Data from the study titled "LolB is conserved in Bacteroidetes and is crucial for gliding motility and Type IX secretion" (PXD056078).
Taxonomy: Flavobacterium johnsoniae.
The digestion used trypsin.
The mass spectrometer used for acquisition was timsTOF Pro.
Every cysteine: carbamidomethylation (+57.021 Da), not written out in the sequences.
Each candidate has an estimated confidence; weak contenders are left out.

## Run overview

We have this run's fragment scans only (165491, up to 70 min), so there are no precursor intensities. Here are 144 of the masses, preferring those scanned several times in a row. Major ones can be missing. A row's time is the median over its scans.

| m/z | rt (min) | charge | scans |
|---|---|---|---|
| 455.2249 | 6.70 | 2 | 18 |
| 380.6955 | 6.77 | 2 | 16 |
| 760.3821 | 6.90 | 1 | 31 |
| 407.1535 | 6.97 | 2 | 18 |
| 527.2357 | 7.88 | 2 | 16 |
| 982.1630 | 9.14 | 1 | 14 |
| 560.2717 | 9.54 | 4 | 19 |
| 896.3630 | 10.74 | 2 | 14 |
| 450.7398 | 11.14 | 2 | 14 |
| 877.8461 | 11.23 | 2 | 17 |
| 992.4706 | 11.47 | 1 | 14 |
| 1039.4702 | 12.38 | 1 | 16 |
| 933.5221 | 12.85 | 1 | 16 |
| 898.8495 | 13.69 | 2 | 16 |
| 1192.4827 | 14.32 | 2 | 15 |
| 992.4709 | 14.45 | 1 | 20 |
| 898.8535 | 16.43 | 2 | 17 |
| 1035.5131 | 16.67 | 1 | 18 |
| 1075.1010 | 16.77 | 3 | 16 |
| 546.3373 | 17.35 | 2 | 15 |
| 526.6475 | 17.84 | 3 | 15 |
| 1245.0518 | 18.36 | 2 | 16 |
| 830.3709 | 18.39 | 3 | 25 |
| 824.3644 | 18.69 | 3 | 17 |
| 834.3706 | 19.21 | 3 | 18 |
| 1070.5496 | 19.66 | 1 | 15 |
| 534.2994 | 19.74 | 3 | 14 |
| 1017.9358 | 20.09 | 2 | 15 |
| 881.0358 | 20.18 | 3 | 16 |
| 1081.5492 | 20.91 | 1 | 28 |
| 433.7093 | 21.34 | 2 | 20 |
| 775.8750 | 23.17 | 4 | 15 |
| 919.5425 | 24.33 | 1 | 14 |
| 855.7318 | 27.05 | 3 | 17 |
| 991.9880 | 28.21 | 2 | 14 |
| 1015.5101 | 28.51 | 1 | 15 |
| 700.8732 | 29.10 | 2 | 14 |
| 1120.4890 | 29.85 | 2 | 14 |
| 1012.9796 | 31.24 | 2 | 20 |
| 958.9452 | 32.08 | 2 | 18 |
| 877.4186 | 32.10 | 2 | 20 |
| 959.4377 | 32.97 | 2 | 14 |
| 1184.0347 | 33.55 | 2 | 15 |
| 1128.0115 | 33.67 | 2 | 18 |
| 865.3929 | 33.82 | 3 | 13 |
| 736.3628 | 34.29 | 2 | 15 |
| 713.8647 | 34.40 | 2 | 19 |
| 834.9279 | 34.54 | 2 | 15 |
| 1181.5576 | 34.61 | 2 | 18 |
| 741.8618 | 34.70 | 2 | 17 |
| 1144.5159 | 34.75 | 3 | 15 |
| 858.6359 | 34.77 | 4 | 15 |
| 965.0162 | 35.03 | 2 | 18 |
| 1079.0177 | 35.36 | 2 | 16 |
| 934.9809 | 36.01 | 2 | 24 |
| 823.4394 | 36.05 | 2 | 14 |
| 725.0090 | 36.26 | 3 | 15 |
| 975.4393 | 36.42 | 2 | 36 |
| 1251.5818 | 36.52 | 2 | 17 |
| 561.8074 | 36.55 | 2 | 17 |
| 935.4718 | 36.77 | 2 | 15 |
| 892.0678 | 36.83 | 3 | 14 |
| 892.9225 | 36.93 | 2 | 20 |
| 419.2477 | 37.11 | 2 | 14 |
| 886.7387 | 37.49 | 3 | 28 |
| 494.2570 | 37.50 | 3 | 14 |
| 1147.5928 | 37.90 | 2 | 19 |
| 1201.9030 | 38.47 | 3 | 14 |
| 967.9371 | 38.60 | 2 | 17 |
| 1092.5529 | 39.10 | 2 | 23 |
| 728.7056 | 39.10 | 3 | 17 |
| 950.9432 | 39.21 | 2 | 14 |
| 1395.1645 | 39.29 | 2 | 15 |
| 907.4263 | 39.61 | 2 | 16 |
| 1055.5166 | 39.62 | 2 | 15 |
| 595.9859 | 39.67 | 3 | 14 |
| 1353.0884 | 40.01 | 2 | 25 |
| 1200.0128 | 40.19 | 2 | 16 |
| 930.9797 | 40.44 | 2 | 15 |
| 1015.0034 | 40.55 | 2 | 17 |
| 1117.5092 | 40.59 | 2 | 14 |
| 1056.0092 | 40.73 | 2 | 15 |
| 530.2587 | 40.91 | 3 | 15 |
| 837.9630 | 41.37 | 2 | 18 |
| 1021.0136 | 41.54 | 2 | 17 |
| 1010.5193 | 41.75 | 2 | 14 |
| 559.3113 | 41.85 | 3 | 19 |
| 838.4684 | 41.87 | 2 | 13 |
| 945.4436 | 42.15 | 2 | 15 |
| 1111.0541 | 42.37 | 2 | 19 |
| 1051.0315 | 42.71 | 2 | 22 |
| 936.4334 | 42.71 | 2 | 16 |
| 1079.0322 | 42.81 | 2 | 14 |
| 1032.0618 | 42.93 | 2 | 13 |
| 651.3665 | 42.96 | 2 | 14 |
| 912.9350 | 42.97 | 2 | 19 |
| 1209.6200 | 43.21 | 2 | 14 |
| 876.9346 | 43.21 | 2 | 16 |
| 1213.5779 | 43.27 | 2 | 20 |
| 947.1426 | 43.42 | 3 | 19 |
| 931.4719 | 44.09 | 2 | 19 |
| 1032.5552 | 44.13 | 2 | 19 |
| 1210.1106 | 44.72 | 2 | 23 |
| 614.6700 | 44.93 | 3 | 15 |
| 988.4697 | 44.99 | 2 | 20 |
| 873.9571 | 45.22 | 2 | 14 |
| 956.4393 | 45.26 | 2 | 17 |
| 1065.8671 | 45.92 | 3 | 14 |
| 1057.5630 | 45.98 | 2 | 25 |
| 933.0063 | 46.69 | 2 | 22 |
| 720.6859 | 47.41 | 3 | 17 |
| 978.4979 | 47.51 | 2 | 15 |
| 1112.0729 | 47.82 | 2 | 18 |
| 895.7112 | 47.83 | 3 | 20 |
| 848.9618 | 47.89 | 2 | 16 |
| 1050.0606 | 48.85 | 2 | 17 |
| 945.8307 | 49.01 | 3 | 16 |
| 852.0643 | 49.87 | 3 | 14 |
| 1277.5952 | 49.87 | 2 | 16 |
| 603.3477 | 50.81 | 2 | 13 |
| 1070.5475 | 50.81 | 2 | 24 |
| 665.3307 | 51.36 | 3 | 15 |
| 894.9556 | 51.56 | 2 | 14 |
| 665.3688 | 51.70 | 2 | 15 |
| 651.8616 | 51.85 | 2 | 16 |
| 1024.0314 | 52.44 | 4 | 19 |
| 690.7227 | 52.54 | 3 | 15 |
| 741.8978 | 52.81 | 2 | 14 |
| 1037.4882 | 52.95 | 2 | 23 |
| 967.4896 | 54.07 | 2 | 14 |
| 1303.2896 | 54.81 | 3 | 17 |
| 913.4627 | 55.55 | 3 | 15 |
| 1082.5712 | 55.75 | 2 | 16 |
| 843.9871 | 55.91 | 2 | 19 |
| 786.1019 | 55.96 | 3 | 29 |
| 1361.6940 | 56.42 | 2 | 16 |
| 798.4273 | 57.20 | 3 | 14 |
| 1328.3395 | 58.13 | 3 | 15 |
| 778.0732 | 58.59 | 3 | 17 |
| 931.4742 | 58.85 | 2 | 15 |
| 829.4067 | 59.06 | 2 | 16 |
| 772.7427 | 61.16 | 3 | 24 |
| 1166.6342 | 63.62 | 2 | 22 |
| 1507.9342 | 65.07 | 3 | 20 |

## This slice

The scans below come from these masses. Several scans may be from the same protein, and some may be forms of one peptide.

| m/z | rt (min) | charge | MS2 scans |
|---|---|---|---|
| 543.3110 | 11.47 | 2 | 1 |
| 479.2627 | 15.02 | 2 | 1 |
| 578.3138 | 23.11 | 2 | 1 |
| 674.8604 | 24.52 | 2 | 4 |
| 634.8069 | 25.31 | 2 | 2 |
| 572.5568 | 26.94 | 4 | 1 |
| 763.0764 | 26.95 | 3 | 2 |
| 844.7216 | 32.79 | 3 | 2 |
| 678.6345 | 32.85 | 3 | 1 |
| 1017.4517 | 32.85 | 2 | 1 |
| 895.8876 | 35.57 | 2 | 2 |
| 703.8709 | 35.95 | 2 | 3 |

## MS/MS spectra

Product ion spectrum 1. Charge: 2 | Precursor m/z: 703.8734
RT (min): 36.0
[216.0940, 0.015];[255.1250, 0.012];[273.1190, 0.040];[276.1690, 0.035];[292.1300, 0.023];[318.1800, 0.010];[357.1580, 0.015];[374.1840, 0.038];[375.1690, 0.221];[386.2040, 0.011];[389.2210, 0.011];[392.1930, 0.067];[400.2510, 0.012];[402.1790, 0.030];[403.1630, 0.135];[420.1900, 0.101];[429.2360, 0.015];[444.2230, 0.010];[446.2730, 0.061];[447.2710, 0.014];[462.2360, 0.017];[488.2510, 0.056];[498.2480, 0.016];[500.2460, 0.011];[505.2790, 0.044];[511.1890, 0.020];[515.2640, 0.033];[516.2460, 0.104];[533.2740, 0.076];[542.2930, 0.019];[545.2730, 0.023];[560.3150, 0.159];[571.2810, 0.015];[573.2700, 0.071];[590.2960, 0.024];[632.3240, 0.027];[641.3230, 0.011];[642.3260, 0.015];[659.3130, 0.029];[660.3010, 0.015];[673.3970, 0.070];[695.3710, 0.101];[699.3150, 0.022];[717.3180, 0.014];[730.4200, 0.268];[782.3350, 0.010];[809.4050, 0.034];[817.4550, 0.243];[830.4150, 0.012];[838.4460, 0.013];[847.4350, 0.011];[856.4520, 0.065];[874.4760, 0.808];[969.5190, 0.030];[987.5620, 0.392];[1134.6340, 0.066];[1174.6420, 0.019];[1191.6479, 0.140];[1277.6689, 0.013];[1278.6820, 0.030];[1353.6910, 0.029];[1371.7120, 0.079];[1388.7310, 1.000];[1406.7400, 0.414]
Match: QSGFLGSGINAVTR
Reliability: confident, 99%
Other contenders: none
Source protein: TonB-dependent transporter Oar-like beta-barrel domain-containing protein (Fjoh_3841, A5FD66)
Ion assignments:
mz,ion
216.09,b2+
273.12,b3+
276.17,y2+
292.13,int. SGF
318.18,int. GFL
386.20,int. NAVT
392.19,a4+
402.18,b4-H2O+
403.16,b4-NH3+
420.19,b4+
429.24,y9-NH3++
446.27,y4+
505.28,a5+
515.26,b5-H2O+
516.25,b5-NH3+
533.27,b5+
560.32,y5+
573.27,b6-NH3+
590.30,b6+
659.31,b7-H2O+
660.30,b7-NH3+
673.40,y6+
695.37,prec-NH3++
717.32,b8-NH3+
730.42,y7+
817.46,y8+
830.42,b9-NH3+
847.44,b9+
856.45,y9-H2O+
874.48,y9+
987.56,y10+
1134.63,y11+
1174.64,y12-NH3+
1191.65,y12+
1278.68,y13+
1406.74,prec+

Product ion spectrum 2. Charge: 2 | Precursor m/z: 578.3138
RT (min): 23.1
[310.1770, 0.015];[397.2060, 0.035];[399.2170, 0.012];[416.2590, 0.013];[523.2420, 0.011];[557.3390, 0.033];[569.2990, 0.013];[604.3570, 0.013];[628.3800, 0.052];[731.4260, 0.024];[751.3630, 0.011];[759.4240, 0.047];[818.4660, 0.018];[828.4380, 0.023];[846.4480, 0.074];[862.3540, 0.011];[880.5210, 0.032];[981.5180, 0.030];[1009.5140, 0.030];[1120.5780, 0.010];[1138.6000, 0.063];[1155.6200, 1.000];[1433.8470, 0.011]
Match: RTSVLAMSYK
Reliability: confident, 99%
Other contenders: none
Source protein: TonB-dependent transporter Oar-like beta-barrel domain-containing protein (Fjoh_3841, A5FD66)
Ion assignments:
mz,ion
310.18,y2+
397.21,y3+
557.34,b5+
569.30,prec-H2O++
628.38,b6+
731.43,a7+
759.42,b7+
828.44,b8-H2O+
846.45,b8+
981.52,y9-H2O+
1009.51,b9+
1155.62,prec+

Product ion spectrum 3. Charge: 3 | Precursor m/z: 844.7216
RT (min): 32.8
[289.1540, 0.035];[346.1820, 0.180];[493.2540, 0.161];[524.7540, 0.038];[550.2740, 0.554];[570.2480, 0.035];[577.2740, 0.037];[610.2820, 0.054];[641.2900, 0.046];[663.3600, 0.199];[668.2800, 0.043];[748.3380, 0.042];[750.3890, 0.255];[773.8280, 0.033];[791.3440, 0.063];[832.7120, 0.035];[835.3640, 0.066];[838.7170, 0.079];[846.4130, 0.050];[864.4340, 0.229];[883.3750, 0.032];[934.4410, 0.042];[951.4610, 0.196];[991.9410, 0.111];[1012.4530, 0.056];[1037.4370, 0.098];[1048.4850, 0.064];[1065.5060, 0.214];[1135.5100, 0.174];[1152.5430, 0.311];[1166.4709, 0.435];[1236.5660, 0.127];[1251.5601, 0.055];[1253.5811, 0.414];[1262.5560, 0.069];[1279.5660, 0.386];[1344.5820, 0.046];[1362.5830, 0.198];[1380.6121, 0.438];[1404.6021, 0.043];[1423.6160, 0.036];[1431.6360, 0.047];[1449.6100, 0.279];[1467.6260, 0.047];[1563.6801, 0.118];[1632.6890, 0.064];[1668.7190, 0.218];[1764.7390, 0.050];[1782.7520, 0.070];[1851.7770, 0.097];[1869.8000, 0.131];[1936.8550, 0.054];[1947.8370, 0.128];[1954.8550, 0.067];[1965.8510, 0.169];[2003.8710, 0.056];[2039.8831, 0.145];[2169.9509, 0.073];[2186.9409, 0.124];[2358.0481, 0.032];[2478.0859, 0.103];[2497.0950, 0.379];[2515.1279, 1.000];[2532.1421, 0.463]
Match: YVFHNSSSDELTSNSNSLGFGNR
Reliability: confident, 99%
Other contenders: none
Source protein: TonB-dependent transporter Oar-like beta-barrel domain-containing protein (Fjoh_3841, A5FD66)
Ion assignments:
mz,ion
346.18,y3+
493.25,y4+
524.75,y10-NH3++
550.27,y5+
663.36,y6+
748.34,b6+
750.39,y7+
791.34,b14++
835.36,b7+
838.72,prec-H2O+++
846.41,y8-H2O+
864.43,y8+
883.38,b16-NH3++
934.44,y9-NH3+
951.46,y9+
991.94,b18++
1037.44,b9+
1048.49,y10-NH3+
1065.51,y10+
1135.51,y21++
1152.54,y11+
1166.47,b10+
1236.57,y12-NH3+
1251.56,a11+
1253.58,y12+
1262.56,b11-NH3+
1279.57,b11+
1362.58,b12-H2O+
1380.61,b12+
1449.61,b13-H2O+
1467.63,b13+
1563.68,b14-H2O+
1668.72,b15+
1764.74,b16-H2O+
1782.75,b16+
1851.78,b17-H2O+
1869.80,b17+
1965.85,b18-NH3+
2039.88,b19+
2169.95,b20-NH3+
2186.94,b20+
2358.05,b22+
2532.14,prec+

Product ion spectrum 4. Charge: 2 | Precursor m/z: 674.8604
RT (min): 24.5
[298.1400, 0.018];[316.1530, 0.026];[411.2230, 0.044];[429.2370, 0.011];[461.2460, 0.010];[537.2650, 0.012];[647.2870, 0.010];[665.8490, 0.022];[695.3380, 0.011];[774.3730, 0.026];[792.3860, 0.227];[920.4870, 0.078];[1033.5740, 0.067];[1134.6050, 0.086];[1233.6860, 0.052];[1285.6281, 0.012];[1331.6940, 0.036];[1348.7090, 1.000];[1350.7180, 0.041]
Match: DVTIKPGTFNEK
Reliability: confident, 99%
Other contenders: none
Source protein: TonB-dependent transporter Oar-like beta-barrel domain-containing protein (Fjoh_3841, A5FD66)
Ion assignments:
mz,ion
298.14,b3-H2O+
316.15,b3+
411.22,b4-H2O+
429.24,b4+
537.27,y4+
665.85,prec-H2O++
695.34,y6+
774.37,y7-H2O+
792.39,y7+
920.49,y8+
1033.57,y9+
1134.61,y10+
1233.69,y11+
1348.71,prec+

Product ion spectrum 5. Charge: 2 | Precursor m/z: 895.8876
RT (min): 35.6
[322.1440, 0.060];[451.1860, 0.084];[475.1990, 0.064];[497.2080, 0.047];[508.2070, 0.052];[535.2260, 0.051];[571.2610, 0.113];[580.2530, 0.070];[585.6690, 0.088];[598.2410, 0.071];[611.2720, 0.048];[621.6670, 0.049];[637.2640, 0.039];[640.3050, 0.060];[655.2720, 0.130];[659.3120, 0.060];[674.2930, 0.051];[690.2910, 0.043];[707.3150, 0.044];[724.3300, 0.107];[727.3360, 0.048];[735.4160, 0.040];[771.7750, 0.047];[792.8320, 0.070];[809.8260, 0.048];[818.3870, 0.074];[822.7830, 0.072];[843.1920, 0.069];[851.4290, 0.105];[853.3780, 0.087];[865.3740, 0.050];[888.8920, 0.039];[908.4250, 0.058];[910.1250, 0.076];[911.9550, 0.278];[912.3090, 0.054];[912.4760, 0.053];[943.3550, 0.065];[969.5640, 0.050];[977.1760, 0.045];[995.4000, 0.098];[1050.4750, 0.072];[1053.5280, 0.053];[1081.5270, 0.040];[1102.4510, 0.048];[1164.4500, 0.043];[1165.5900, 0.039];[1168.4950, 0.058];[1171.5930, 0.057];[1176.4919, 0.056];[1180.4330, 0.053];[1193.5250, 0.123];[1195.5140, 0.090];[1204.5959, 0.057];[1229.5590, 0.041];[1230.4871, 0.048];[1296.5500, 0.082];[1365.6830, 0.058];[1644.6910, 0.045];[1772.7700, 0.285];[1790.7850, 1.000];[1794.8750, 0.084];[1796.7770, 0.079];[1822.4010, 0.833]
Match: FGYETGPWENYDANK
Reliability: fairly confident, 90%
Other contenders: none
Source protein: TonB-dependent transporter Oar-like beta-barrel domain-containing protein (Fjoh_3841, A5FD66)
Ion assignments:
mz,ion
497.21,b4+
580.25,b5-H2O+
598.24,b5+
637.26,b6-H2O+
655.27,b6+
707.32,y6-NH3+
724.33,y6+
853.38,y7+
1164.45,b10-NH3+
1176.49,y10-NH3+
1193.53,y10+
1644.69,b14+
1790.79,prec+

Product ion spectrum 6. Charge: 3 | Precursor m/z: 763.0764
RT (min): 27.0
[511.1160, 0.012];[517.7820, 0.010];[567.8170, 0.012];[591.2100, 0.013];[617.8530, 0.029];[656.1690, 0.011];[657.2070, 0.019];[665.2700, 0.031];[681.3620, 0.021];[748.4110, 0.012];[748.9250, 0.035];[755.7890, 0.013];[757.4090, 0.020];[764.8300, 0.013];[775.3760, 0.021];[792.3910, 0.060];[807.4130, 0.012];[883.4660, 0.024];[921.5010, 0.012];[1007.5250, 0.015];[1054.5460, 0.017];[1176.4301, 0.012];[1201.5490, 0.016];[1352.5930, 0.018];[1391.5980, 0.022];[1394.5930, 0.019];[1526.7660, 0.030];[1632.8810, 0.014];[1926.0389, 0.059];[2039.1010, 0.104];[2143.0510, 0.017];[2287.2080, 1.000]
Match: TFIGTHPGKDVTIKPGTFNEK
Reliability: fairly confident, 90%
Other contenders: none
Source protein: TonB-dependent transporter Oar-like beta-barrel domain-containing protein (Fjoh_3841, A5FD66)
Ion assignments:
mz,ion
567.82,y10++
748.41,b14++
757.41,prec-NH3+++
775.38,y7-NH3+
792.39,y7+
921.50,b9-H2O+
1054.55,b10+
1632.88,b16-NH3+
1926.04,y18+
2039.10,y19+

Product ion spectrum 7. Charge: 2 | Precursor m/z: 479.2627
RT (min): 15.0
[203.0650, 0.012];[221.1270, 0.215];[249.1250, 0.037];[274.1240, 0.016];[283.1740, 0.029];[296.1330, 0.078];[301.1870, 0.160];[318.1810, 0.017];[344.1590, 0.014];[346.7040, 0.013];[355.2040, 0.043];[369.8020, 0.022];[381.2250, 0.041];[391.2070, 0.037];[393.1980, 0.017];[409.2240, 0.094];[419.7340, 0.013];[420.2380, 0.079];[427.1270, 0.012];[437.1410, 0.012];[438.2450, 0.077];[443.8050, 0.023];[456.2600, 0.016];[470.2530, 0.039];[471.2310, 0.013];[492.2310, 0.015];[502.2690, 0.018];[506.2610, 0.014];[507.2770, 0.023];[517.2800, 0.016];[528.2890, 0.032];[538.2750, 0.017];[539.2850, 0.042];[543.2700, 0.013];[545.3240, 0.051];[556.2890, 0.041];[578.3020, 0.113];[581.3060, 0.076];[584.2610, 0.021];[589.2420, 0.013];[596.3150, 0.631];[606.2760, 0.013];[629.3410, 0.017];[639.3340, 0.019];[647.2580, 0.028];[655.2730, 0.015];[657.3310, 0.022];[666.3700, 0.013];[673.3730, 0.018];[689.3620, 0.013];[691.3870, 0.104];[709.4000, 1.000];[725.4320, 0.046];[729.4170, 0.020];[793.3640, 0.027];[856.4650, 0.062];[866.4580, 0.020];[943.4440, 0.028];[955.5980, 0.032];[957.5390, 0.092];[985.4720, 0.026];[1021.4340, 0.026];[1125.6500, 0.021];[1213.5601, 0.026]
Match: TFIGTHPGK
Reliability: confident, 99%
Other contenders: none
Source protein: TonB-dependent transporter Oar-like beta-barrel domain-containing protein (Fjoh_3841, A5FD66)
Ion assignments:
mz,ion
221.13,a2+
249.13,b2+
283.17,y3-H2O+
296.13,int. GTH
301.19,y3+
318.18,int. FIG
355.20,y7++
419.73,y8-H2O++
420.24,y4-H2O+
438.25,y4+
470.25,prec-H2O++
502.27,b5-H2O+
539.29,y5+
578.30,y6-H2O+
596.32,y6+
629.34,a6+
639.33,b6-H2O+
657.33,b6+
691.39,y7-H2O+
709.40,y7+
856.47,y8+

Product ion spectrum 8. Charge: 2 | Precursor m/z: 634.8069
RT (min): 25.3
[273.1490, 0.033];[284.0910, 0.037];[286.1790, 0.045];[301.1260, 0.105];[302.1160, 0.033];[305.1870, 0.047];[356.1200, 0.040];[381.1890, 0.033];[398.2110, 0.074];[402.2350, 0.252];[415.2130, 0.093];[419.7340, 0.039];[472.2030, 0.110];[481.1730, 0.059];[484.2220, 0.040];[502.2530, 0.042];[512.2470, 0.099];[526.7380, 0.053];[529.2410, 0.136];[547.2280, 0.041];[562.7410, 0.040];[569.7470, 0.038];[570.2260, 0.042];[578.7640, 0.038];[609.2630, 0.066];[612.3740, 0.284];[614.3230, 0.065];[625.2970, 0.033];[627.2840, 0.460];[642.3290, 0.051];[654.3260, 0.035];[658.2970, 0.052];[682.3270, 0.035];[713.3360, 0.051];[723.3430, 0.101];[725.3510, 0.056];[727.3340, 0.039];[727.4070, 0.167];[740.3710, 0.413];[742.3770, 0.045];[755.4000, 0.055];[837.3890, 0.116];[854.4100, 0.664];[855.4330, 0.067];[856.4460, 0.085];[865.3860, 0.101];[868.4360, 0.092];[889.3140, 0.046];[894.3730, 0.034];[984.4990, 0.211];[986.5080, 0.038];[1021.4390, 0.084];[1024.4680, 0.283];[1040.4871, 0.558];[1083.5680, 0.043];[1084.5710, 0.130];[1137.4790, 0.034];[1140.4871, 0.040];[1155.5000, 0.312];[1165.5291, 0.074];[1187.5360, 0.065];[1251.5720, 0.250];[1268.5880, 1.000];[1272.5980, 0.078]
Match: IDWNINDNHK
Reliability: confident, 99%
Other contenders: none
Source protein: TonB-dependent transporter Oar-like beta-barrel domain-containing protein (Fjoh_3841, A5FD66)
Ion assignments:
mz,ion
381.19,y3-NH3+
398.21,y3+
529.24,b4+
569.75,y9-NH3++
609.26,y5-H2O+
625.30,b5-NH3+
627.28,y5+
642.33,b5+
723.34,y6-NH3+
740.37,y6+
837.39,y7-NH3+
854.41,y7+
1040.49,y8+
1155.50,y9+

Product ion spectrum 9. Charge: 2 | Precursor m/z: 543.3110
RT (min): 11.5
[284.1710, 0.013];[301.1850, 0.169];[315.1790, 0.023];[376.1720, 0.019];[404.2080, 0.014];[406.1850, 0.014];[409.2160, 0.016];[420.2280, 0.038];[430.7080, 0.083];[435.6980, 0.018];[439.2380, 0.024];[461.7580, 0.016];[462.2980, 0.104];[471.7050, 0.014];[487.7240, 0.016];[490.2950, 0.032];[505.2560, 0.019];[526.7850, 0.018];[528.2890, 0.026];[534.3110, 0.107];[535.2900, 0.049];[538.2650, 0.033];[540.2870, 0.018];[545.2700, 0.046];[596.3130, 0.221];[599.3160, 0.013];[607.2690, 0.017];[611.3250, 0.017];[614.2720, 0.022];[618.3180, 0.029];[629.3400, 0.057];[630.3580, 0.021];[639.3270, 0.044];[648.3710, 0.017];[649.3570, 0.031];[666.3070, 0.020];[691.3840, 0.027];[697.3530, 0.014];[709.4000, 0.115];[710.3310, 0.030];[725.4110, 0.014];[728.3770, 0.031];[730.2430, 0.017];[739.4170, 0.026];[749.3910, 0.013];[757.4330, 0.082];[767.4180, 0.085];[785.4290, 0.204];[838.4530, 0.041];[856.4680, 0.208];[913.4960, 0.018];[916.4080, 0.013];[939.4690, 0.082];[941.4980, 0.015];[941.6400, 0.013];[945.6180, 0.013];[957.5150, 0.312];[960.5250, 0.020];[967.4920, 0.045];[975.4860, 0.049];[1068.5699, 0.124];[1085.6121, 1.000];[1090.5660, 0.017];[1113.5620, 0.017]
Against scan 7, the neutral mass is about 128.10 Da heavier. The peaks in common include scan 7's y3+, y6+, y7+ and y8+. Shifted by that mass: that scan's b6+ to 785.43 (b7+ here).
Match: KTFIGTHPGK
Reliability: confident, 99%
Other contenders: none
Source protein: TonB-dependent transporter Oar-like beta-barrel domain-containing protein (Fjoh_3841, A5FD66)
Ion assignments:
mz,ion
301.19,y3+
409.22,int. IGTH
420.23,y8-NH3++
490.30,b4+
596.31,y6+
630.36,b6-H2O+
648.37,b6+
691.38,y7-H2O+
709.40,y7+
757.43,a7+
767.42,b7-H2O+
785.43,b7+
838.45,y8-H2O+
856.47,y8+
957.52,y9+
1085.61,prec+

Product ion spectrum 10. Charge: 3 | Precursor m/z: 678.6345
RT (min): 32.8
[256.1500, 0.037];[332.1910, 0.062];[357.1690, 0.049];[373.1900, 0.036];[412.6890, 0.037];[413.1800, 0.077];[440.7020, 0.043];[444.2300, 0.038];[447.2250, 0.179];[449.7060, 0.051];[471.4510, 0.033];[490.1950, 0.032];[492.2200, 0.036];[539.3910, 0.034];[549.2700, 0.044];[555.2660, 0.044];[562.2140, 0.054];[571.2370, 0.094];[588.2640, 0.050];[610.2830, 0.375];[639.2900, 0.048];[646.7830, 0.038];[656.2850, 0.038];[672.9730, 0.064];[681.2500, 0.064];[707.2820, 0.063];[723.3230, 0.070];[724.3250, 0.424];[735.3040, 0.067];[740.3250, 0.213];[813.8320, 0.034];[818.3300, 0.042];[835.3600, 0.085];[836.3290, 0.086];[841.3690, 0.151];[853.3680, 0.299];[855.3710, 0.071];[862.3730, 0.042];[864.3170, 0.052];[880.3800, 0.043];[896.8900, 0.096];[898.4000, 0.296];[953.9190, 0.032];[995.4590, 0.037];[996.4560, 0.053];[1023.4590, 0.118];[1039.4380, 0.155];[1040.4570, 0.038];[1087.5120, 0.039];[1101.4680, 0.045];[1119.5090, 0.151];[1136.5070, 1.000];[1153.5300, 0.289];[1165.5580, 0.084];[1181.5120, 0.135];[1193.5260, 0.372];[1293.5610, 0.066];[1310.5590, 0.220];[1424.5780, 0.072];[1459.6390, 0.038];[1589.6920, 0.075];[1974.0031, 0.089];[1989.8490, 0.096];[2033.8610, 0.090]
Relative to scan 5, this peptide measures about 243.12 Da heavier. The peaks in common include scan 5's y6+, y7+ and y10+. Shifted by that mass: that scan's b4+ to 740.33 (b6+ here), b5+ to 841.37 (b7+ here), b6+ to 898.40 (b8+ here).
Match: DKFGYETGPWENYDANK
Reliability: confident, 99%
Other contenders: none
Source protein: TonB-dependent transporter Oar-like beta-barrel domain-containing protein (Fjoh_3841, A5FD66)
Ion assignments:
mz,ion
332.19,y3+
373.19,b3-H2O+
413.18,int. PWE
440.70,b8-H2O++
447.23,y4+
449.71,b8++
588.26,y10-H2O++
610.28,y5+
646.78,b11-H2O++
724.33,y6+
740.33,b6+
813.83,y14-NH3++
835.36,y7-H2O+
836.33,y7-NH3+
841.37,b7+
853.37,y7+
880.38,b8-H2O+
898.40,b8+
995.46,b9+
1039.44,y8+
1136.51,y9+
1153.53,a10+
1181.51,b10+
1193.53,y10+
1293.56,b11-NH3+
1310.56,b11+

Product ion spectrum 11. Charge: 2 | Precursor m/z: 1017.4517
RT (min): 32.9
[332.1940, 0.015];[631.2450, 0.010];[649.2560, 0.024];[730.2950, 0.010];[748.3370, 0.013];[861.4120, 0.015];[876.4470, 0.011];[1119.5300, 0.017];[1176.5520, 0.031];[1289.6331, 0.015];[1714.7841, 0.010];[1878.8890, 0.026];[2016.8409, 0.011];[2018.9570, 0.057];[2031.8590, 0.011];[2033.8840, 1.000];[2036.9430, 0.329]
Match: DKFGYETGPWENYDANK
Reliability: tentative, 60%
Other contenders: none
Source protein: TonB-dependent transporter Oar-like beta-barrel domain-containing protein (Fjoh_3841, A5FD66), if the peptide is right
Ion assignments:
mz,ion
332.19,y3+
2033.88,prec+

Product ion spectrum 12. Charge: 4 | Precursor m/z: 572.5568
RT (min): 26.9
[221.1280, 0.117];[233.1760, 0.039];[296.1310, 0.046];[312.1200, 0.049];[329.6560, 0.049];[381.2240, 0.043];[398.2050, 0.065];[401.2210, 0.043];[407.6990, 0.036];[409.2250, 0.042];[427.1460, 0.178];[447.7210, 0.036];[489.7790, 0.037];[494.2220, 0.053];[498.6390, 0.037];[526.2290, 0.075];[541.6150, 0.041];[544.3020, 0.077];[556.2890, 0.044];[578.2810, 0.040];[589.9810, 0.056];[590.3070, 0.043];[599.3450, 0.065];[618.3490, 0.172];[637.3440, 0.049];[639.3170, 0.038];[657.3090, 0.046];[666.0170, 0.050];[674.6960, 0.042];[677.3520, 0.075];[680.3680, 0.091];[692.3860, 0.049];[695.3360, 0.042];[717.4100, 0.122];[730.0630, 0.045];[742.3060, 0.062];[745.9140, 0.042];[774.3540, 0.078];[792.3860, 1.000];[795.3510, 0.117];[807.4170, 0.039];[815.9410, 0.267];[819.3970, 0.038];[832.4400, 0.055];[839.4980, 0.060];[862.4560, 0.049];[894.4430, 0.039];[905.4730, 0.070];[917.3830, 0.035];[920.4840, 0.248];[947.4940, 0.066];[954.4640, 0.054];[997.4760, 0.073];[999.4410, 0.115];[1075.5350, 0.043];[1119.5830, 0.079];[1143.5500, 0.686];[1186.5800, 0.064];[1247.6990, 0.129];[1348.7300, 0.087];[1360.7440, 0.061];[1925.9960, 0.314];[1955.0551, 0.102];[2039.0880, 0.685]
Relative to scan 4, this peptide measures about 938.49 Da heavier. Recurring here: scan 4's y6+, y7+ and y8+.
Match: TFIGTHPGKDVTIKPGTFNEK
Reliability: fairly confident, 90%
Other contenders: none
Source protein: TonB-dependent transporter Oar-like beta-barrel domain-containing protein (Fjoh_3841, A5FD66)
Ion assignments:
mz,ion
221.13,a2+
398.21,int. PGKD
401.22,b4-H2O+
544.30,y15+++
589.98,y16+++
639.32,b6-H2O+
680.37,y19+++
695.34,y6+
792.39,y7+
815.94,y15++
920.48,y8+
1926.00,y18+
2039.09,y19+

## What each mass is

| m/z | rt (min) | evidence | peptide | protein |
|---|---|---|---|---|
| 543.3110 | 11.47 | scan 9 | KTFIGTHPGK | TonB-dependent transporter Oar-like beta-barrel domain-containing protein (A5FD66) |
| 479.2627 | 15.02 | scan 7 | TFIGTHPGK | TonB-dependent transporter Oar-like beta-barrel domain-containing protein (A5FD66) |
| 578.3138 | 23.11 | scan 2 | RTSVLAMSYK | TonB-dependent transporter Oar-like beta-barrel domain-containing protein (A5FD66) |
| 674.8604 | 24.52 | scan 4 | DVTIKPGTFNEK | TonB-dependent transporter Oar-like beta-barrel domain-containing protein (A5FD66) |
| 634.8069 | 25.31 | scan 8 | IDWNINDNHK | TonB-dependent transporter Oar-like beta-barrel domain-containing protein (A5FD66) |
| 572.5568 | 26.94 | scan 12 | TFIGTHPGKDVTIKPGTFNEK | TonB-dependent transporter Oar-like beta-barrel domain-containing protein (A5FD66) |
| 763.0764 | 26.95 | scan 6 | TFIGTHPGKDVTIKPGTFNEK | TonB-dependent transporter Oar-like beta-barrel domain-containing protein (A5FD66) |
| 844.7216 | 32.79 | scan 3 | YVFHNSSSDELTSNSNSLGFGNR | TonB-dependent transporter Oar-like beta-barrel domain-containing protein (A5FD66) |
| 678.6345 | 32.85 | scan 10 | DKFGYETGPWENYDANK | TonB-dependent transporter Oar-like beta-barrel domain-containing protein (A5FD66) |
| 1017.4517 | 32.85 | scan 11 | DKFGYETGPWENYDANK (uncertain) | TonB-dependent transporter Oar-like beta-barrel domain-containing protein (A5FD66), if the peptide is right |
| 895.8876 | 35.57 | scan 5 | FGYETGPWENYDANK | TonB-dependent transporter Oar-like beta-barrel domain-containing protein (A5FD66) |
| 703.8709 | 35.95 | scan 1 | QSGFLGSGINAVTR | TonB-dependent transporter Oar-like beta-barrel domain-containing protein (A5FD66) |

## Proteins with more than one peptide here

- Scans 1, 2, 3, 4, 5, 6, 7, 8, 9, 10 and 12: 10 peptides of TonB-dependent transporter Oar-like beta-barrel domain-containing protein (Fjoh_3841, A5FD66). These scans cover residues 225-238, 257-278, 340-356, 365-374 and 379-411 of its 1105 residues. Scan 11 may belong here too.